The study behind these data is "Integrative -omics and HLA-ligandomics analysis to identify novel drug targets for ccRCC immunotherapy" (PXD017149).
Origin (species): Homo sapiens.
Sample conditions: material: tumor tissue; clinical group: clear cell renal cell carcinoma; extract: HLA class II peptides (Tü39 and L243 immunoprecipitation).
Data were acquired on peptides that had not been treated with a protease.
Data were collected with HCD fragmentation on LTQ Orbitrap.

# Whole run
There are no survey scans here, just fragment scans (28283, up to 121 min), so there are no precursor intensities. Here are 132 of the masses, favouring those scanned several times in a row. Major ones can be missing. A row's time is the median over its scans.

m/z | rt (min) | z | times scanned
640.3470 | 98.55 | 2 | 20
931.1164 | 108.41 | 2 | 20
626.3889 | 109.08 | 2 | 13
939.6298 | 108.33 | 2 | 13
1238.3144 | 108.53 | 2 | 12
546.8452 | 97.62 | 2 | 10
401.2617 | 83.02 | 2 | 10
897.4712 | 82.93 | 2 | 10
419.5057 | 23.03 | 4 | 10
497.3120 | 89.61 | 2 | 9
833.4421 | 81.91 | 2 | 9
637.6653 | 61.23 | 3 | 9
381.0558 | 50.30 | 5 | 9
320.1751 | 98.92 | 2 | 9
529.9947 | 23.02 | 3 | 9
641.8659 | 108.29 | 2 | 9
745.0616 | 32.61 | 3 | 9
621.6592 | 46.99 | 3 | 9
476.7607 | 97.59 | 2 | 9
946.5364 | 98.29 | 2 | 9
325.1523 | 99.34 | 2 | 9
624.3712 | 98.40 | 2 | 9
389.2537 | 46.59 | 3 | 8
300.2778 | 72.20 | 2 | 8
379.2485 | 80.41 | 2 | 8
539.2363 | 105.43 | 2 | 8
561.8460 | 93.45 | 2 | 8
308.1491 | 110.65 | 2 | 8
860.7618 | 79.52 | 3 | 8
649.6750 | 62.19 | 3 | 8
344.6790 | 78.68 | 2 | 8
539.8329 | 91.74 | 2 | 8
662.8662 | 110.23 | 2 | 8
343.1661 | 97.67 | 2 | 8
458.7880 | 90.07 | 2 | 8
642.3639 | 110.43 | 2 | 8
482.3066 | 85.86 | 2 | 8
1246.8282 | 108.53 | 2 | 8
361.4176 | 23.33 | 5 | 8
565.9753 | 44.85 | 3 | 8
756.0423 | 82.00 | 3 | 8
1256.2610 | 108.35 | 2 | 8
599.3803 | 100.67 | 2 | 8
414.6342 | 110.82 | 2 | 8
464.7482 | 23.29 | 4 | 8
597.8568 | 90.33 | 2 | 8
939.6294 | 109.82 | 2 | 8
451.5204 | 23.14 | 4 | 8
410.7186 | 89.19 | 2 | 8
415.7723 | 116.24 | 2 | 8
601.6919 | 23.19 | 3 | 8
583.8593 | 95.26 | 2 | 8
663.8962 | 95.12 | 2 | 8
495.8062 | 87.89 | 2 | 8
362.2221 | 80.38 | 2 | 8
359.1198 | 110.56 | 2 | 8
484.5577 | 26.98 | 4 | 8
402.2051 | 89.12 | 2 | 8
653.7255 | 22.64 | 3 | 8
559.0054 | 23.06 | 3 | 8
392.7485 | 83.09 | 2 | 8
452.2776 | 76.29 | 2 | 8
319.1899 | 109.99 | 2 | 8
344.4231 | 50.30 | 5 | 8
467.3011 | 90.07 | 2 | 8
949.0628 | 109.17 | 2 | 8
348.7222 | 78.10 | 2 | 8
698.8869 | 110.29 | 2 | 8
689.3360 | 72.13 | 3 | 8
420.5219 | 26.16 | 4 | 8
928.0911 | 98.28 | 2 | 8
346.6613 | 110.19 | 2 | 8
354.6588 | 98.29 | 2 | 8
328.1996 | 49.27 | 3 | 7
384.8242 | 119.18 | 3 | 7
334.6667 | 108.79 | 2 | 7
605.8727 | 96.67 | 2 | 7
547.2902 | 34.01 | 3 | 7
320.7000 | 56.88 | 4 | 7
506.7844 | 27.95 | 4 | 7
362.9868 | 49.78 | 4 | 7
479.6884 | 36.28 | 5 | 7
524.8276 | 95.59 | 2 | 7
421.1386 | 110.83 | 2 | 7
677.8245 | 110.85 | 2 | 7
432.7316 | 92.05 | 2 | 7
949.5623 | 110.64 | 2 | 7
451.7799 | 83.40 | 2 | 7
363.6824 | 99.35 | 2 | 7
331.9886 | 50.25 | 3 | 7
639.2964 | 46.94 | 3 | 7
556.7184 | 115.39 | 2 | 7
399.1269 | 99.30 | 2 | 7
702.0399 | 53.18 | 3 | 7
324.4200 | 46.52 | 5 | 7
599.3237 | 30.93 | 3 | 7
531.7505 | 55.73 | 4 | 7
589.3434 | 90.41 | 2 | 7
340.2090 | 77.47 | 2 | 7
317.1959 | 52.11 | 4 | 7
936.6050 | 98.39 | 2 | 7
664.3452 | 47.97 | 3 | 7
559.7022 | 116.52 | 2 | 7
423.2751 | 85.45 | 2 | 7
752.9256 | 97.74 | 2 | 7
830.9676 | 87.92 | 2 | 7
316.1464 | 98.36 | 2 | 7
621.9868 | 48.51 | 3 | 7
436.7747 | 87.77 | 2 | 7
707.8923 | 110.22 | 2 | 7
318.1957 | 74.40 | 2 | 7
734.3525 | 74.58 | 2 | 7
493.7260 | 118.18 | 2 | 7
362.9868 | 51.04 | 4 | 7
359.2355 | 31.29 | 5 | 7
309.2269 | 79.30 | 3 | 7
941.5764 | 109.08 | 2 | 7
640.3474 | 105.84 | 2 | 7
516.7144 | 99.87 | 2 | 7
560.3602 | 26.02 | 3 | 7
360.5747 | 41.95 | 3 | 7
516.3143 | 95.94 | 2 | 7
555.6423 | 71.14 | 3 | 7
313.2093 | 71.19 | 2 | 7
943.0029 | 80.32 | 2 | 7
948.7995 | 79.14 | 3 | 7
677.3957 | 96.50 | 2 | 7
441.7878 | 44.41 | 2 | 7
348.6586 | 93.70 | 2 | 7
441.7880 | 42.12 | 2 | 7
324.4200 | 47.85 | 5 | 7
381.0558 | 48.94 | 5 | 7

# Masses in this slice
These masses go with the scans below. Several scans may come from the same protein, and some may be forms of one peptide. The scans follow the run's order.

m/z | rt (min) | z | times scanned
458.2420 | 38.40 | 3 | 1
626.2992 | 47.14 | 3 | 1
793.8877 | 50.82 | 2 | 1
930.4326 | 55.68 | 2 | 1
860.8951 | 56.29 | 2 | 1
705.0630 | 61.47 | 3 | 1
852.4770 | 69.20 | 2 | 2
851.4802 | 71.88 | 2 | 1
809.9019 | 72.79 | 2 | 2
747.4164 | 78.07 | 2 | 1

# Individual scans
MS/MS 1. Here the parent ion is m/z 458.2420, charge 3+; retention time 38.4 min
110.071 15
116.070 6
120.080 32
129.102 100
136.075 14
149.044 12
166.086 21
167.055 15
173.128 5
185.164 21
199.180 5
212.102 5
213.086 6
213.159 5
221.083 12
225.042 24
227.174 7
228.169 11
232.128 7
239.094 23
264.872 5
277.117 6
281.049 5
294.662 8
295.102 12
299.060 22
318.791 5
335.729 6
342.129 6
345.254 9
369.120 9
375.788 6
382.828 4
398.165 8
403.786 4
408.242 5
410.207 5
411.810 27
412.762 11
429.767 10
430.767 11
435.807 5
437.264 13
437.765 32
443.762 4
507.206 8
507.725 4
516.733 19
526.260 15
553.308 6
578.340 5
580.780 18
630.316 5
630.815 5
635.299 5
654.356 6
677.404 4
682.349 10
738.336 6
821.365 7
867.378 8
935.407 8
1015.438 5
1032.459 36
Match: IVKPNGEKPDEF (0.99)
From: Small ribosomal subunit protein eS7 (RPS7, P62081)
Identified fragments: 1032.459 (y9); 120.080 (F immonium); 166.086 (y1); 185.164 (a2); 516.733 (y9²⁺); 580.780 (y10²⁺); 526.260 (int(PNGEK)); 398.165 (int(PNGE)); 507.206 (y4); 935.407 (y8); 821.365 (y7); 277.117 (y2-H2O); 342.129 (int(PDE)); 630.815 (y11²⁺ isotope); 630.316 (y11²⁺); 635.299 (y5); 1015.438 (y9-NH3); 213.159 (b2); 507.725 (y9-H2O²⁺)

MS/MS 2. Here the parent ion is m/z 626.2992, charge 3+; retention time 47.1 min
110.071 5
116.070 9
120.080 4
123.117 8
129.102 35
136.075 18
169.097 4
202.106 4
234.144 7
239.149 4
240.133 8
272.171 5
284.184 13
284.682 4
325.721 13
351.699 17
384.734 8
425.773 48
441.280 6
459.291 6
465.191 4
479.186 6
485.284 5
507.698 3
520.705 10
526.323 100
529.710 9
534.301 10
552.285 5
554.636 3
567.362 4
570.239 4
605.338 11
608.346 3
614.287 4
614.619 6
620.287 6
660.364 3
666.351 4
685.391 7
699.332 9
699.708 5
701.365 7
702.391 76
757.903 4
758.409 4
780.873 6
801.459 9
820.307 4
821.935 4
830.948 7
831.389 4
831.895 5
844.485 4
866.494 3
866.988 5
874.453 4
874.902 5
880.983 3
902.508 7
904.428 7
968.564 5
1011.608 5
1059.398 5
Match: QSTYDQDHTVPAYVPR (0.99)
From: Target of Nesh-SH3 (ABI3BP, Q7Z7G0)
Identified fragments: 702.391 (y6); 136.075 (Y immonium); 351.699 (y6²⁺); 605.338 (y5); 534.301 (y4); 801.459 (y7); 529.710 (b9-H2O²⁺); 902.508 (y8); 620.287 (p-H2O³⁺); 780.873 (y13²⁺); 479.186 (b8-H2O²⁺); 110.071 (H immonium); 272.171 (y2); 1059.398 (b9-NH3); 831.895 (y14²⁺ isotope); 820.307 (b7-H2O); 831.389 (y14²⁺)

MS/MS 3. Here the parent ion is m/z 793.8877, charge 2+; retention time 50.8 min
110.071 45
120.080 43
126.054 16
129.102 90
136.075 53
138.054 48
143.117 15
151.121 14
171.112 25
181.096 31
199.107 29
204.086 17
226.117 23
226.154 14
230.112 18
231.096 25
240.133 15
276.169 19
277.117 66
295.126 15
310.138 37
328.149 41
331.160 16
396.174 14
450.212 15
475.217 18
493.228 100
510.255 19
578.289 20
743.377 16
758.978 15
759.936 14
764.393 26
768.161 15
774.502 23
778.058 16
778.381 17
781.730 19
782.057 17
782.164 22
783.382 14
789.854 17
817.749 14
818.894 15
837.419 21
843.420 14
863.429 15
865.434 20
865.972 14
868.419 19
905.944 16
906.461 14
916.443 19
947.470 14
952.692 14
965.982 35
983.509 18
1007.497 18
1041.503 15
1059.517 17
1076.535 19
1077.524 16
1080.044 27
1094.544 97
Match: FKSSGASVTTQPTEF (0.99)
From: Polymerase delta-interacting protein 3 (POLDIP3, Q9BY77)
Identified fragments: 493.228 (y4); 1094.544 (b11); 277.117 (y2-H2O); 120.080 (F immonium); 328.149 (int(PTE)); 310.138 (int(PTE-H2O)); 764.393 (b8); 578.289 (b6); 865.434 (b9); 276.169 (b2); 1076.535 (b11-H2O); 475.217 (y4-H2O); 331.160 (int(TTQ)); 1077.524 (b11-NH3); 295.126 (y2); 396.174 (y3)

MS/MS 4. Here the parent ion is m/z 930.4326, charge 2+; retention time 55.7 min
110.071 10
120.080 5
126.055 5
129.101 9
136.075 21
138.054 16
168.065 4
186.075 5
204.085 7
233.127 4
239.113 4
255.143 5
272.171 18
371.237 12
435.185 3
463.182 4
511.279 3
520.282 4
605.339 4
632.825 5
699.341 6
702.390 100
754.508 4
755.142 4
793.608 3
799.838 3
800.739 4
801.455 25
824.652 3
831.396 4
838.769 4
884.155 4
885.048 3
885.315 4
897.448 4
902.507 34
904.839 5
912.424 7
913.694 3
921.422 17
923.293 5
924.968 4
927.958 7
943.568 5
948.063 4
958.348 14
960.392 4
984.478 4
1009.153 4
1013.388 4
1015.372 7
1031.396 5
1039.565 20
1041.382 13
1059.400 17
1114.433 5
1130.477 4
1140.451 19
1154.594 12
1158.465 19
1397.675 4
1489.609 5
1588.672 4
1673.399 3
Against scan 2, this peptide measures about 17.03 Da lighter. Shared peaks include scan 2's y2, y5, y6, y7, y8 and y14²⁺.
Match: (pyro)-QSTYDQDHTVPAYVPR (0.99)
From: Target of Nesh-SH3 (ABI3BP, Q7Z7G0)
Identified fragments: 702.390 (y6); 902.507 (y8); 801.455 (y7); 136.075 (Y immonium); 1039.565 (y9); 1140.451 (b10-H2O); 1158.465 (b10); 272.171 (y2); 1059.400 (b9); 921.422 (p-H2O²⁺); 958.348 (b8); 1041.382 (b9-H2O); 1154.594 (y10); 371.237 (y3); 110.071 (H immonium); 699.341 (y12²⁺); 255.143 (y2-NH3); 632.825 (y11-H2O²⁺); 1489.609 (b13); 1031.396 (a9); 1588.672 (b14); 1130.477 (a10); 605.339 (y5); 1397.675 (y12); 463.182 (b4); 239.113 (int(HT)); 831.396 (y14²⁺); 520.282 (y9²⁺); 435.185 (a4); 511.279 (y9-H2O²⁺)

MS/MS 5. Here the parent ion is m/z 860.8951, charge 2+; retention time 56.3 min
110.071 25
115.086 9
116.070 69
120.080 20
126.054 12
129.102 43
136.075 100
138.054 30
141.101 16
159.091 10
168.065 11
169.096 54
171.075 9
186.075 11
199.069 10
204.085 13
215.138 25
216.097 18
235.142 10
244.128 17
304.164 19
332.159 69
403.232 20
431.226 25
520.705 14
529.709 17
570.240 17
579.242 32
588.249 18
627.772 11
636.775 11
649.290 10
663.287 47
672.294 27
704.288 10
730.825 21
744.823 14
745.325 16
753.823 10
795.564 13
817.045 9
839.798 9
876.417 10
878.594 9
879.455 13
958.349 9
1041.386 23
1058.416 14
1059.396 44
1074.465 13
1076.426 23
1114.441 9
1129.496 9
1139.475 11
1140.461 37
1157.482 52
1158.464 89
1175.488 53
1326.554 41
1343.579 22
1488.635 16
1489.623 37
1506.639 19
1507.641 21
Match: QSTYDQDHTVPAYVP (0.99)
From: Target of Nesh-SH3 (ABI3BP, Q7Z7G0)
Identified fragments: 136.075 (Y immonium); 1158.464 (b10-NH3); 332.159 (int(PAY)); 116.070 (y1); 169.096 (int(PA)); 1175.488 (b10); 1157.482 (b10-H2O); 663.287 (b12-H2O²⁺); 1059.396 (b9-NH3); 1326.554 (b12-NH3); 1489.623 (b13-NH3); 579.242 (b10-H2O²⁺); 672.294 (b12²⁺); 431.226 (y4-H2O); 110.071 (H immonium); 215.138 (y2); 1076.426 (b9); 1343.579 (b12); 1507.641 (b13 isotope); 1506.639 (b13); 216.097 (b2); 588.249 (b10²⁺); 529.709 (b9-H2O²⁺); 141.101 (int(PA-CO)); 1488.635 (b13-H2O); 745.325 (b13-H2O²⁺ isotope); 744.823 (b13-H2O²⁺); 1058.416 (b9-H2O); 636.775 (b11²⁺); 627.772 (b11-H2O²⁺); 753.823 (b13²⁺); 199.069 (b2-NH3); 958.349 (b8-NH3)

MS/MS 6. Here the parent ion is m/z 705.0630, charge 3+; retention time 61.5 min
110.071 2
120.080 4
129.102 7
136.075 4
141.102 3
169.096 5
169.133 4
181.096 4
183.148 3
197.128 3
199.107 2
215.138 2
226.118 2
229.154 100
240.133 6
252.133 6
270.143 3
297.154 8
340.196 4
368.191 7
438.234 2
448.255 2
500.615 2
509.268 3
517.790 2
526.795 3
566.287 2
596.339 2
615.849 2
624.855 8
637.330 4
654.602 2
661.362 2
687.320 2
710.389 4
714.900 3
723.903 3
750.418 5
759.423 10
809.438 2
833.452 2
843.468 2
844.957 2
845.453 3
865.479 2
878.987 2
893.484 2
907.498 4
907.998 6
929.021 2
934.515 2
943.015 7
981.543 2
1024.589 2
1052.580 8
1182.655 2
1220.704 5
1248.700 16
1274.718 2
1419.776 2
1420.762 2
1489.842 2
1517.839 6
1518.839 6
Match: ERKPAAGLSAAPVPTAPAAGAPL (0.90)
From: Reticulon-4 (RTN4, Q9NQC3)
Identified fragments: 229.154 (y2); 1248.700 (b13); 759.423 (b16²⁺); 624.855 (b13²⁺); 1052.580 (b11); 297.154 (int(PAAG)); 368.191 (int(PAAGA)); 943.015 (b21²⁺); 1518.839 (b16 isotope); 1517.839 (b16); 252.133 (int(PTA-H2O)); 240.133 (int(PAA)); 907.998 (b20²⁺ isotope); 169.096 (int(PA)); 1220.704 (a13); 750.418 (y9-H2O); 181.096 (int(PT-H2O)); 907.498 (b20²⁺); 169.133 (int(PV-CO)); 710.389 (b7); 270.143 (int(PTA)); 714.900 (b15-H2O²⁺); 526.795 (b11²⁺); 723.903 (b15²⁺); 141.102 (int(PA-CO)); 197.128 (int(PV)); 509.268 (int(PTAPAA)); 226.118 (int(GAP)); 438.234 (int(PTAPA)); 1489.842 (a16); 596.339 (y7); 843.468 (b18²⁺); 878.987 (b19²⁺); 1024.589 (a11); 865.479 (y10); 199.107 (int(PT)); 517.790 (b11-H2O²⁺); 615.849 (b13-H2O²⁺); 981.543 (b10); 893.484 (b9-NH3)

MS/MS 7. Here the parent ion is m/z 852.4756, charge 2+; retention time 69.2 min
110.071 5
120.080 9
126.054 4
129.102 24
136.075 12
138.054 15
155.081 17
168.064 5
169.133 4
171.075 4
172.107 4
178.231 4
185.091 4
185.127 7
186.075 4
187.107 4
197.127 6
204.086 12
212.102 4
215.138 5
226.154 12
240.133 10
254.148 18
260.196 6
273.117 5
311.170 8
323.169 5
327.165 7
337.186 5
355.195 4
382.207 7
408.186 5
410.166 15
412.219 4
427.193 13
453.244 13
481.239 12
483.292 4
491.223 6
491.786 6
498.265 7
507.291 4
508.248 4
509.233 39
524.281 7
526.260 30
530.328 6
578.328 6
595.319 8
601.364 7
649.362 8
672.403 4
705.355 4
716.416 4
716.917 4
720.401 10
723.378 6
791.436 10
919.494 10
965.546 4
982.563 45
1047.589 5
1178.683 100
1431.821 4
Match: TGNPGVPVPAAAAAAAQKL (0.90)
From: Muscleblind-like protein 1 (MBNL1, Q9NR56)
Identified fragments: 1178.683 (y13); 982.563 (y11); 509.233 (b6-NH3); 526.260 (b6); 254.148 (int(PGV)); 155.081 (int(PG)); 410.166 (b5-NH3); 427.193 (b5); 453.244 (int(PAAAAA)); 240.133 (int(PAA)); 311.170 (int(PAAA)); 498.265 (a6); 382.207 (int(PAAAA)); 601.364 (y6); 530.328 (y5); 260.196 (y2); 197.127 (int(VP)); 491.786 (y11²⁺); 273.117 (b3); 672.403 (y7); 169.133 (int(VP-CO)); 1431.821 (y16); 965.546 (y11-NH3); 508.248 (b6-H2O); 716.917 (y16²⁺ isotope); 507.291 (int(PVPAAA)); 716.416 (y16²⁺); 212.102 (int(NP)); 705.355 (b8-NH3)

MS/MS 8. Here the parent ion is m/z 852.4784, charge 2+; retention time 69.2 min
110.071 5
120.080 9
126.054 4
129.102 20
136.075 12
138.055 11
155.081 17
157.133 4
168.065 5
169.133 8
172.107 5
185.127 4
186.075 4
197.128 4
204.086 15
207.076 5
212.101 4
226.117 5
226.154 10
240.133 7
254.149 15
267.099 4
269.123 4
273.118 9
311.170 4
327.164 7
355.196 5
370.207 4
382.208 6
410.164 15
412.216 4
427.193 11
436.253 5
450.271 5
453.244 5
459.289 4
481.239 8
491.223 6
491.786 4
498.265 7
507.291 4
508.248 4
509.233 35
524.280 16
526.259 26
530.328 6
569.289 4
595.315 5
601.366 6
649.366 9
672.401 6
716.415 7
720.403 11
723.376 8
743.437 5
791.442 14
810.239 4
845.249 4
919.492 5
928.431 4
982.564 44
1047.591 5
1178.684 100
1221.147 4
Same precursor as scan 7 and at about the same time. Shared peaks include scan 7's b6, y5, y6, y7, y11, y11²⁺, y13 and y16²⁺.
Match: TGNPGVPVPAAAAAAAQKL (0.99)
From: Muscleblind-like protein 1 (MBNL1, Q9NR56)
Identified fragments: 1178.684 (y13); 982.564 (y11); 509.233 (b6-NH3); 526.259 (b6); 155.081 (int(PG)); 254.149 (int(PGV)); 410.164 (b5-NH3); 427.193 (b5); 273.118 (b3); 169.133 (int(VP-CO)); 716.415 (y16²⁺); 240.133 (int(PAA)); 498.265 (a6); 530.328 (y5); 672.401 (y7); 601.366 (y6); 382.208 (int(PAAAA)); 453.244 (int(PAAAAA)); 436.253 (int(PVPAA)); 743.437 (y8); 450.271 (int(PGVPV)); 508.248 (b6-H2O); 311.170 (int(PAAA)); 197.128 (int(VP)); 212.101 (int(NP)); 491.786 (y11²⁺); 507.291 (int(PVPAAA)); 269.123 (int(GNP)); 459.289 (y4)

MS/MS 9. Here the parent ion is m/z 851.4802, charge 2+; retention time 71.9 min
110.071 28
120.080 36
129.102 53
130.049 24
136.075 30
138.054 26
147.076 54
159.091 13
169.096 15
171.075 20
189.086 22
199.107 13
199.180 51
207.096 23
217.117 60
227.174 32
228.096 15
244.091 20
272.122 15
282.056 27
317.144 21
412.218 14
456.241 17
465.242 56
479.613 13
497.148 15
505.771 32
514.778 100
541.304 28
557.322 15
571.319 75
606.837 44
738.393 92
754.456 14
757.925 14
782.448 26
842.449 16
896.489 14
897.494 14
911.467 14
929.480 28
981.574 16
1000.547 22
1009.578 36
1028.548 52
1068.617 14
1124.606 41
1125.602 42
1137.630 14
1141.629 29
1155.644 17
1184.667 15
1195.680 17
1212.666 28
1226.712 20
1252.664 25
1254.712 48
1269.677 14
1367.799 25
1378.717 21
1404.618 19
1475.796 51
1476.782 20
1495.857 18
Match: LLPPYRQSISVLAGST (0.90)
From: Transcobalamin-2 (TCN2, P20062)
Identified fragments: 738.393 (y14²⁺); 199.180 (a2); 1254.712 (b11); 227.174 (b2); 136.075 (Y immonium); 1367.799 (b12); 207.096 (y2); 189.086 (y2-H2O); 317.144 (y4-H2O); 1378.717 (y13); 1226.712 (a11); 1495.857 (b14); 1155.644 (b10); 1137.630 (b10-H2O); 1068.617 (b9)

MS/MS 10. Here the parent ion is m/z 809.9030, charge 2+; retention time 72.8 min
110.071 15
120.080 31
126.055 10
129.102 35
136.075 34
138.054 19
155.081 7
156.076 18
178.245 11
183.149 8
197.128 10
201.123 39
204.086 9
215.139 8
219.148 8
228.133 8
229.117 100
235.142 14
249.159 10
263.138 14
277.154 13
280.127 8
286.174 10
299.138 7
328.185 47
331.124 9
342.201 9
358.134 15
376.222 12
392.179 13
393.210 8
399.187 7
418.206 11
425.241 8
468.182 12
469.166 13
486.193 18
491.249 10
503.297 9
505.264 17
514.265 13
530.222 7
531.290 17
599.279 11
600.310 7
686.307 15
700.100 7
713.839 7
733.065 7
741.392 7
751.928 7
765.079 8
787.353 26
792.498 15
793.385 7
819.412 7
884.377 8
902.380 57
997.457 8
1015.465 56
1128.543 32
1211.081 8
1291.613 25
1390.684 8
Match: VEVYLLDTSIQSDH (0.99)
From: Proprotein convertase subtilisin/kexin type 9 (PCSK9, Q8NBP7)
Identified fragments: 229.117 (b2); 902.380 (y8); 1015.465 (y9); 328.185 (b3); 201.123 (a2); 136.075 (Y immonium); 1128.543 (y10); 787.353 (y7); 1291.613 (y11); 156.076 (y1); 486.193 (y4); 505.264 (int(EVYL)); 686.307 (y6); 110.071 (H immonium); 358.134 (y3); 263.138 (int(VY)); 235.142 (int(VY-CO)); 277.154 (int(YL)); 392.179 (int(EVY)); 469.166 (y4-NH3); 376.222 (int(VYL)); 468.182 (y4-H2O); 599.279 (y5); 491.249 (b4); 249.159 (int(YL-CO)); 342.201 (int(LLD)); 331.124 (int(QSD)); 1390.684 (y12); 884.377 (y8-H2O); 997.457 (y9-H2O)

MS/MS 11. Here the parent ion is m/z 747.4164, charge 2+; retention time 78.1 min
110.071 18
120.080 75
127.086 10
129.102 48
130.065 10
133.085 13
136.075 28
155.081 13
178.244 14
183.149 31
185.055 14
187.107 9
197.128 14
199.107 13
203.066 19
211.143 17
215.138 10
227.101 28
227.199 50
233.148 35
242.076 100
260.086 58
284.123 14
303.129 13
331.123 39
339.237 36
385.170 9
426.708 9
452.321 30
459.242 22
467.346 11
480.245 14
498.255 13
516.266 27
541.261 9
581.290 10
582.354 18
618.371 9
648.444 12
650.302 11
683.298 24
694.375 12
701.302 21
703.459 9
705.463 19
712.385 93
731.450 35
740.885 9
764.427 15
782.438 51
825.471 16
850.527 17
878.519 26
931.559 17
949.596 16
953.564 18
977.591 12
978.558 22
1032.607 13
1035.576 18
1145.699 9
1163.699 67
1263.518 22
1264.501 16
Match: DSGAPIKIPVGPETL (0.99)
From: ATP synthase F(1) complex subunit beta, mitochondrial (ATP5F1B, P06576)
Identified fragments: 242.076 (b3-H2O); 712.385 (y7); 1163.699 (y11); 260.086 (b3); 782.438 (b8); 331.123 (b4); 339.237 (int(PIK)); 233.148 (y2); 183.149 (int(PI-CO)); 452.321 (int(PIKI)); 227.101 (int(PE)); 516.266 (y5); 459.242 (y4); 978.558 (b10); 203.066 (b2); 582.354 (y11²⁺); 1035.576 (b11); 953.564 (y9); 211.143 (int(PI)); 825.471 (y8); 764.427 (b8-H2O); 480.245 (int(PVGPE)); 185.055 (b2-H2O); 284.123 (int(GPE)); 197.128 (int(PV)); 155.081 (int(GP)); 303.129 (a4); 199.107 (int(PE-CO)); 498.255 (y5-H2O); 648.444 (int(PIKIPV)); 694.375 (y7-H2O); 215.138 (y2-H2O); 127.086 (int(GP-CO)); 581.290 (int(PVGPET)); 541.261 (b6); 385.170 (int(GPET)); 1145.699 (y11-H2O)

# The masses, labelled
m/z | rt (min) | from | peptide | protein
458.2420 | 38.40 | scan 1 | IVKPNGEKPDEF | RPS7
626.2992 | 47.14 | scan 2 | QSTYDQDHTVPAYVPR | ABI3BP
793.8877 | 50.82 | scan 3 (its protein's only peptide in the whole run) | FKSSGASVTTQPTEF | POLDIP3 (rests on one peptide)
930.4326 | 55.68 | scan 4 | (pyro)-QSTYDQDHTVPAYVPR | ABI3BP
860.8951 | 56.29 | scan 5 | QSTYDQDHTVPAYVP | ABI3BP
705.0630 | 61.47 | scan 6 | ERKPAAGLSAAPVPTAPAAGAPL | RTN4
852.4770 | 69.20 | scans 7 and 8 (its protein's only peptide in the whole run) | TGNPGVPVPAAAAAAAQKL | MBNL1 (rests on one peptide)
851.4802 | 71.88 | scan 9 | LLPPYRQSISVLAGST | TCN2
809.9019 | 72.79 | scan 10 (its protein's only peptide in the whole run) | VEVYLLDTSIQSDH | PCSK9 (rests on one peptide)
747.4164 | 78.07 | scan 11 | DSGAPIKIPVGPETL | ATP5F1B

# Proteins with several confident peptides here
- Scans 2, 4 and 5: 2 peptides of Target of Nesh-SH3 (ABI3BP, Q7Z7G0). These scans cover residues 223-238 of its 1068 residues.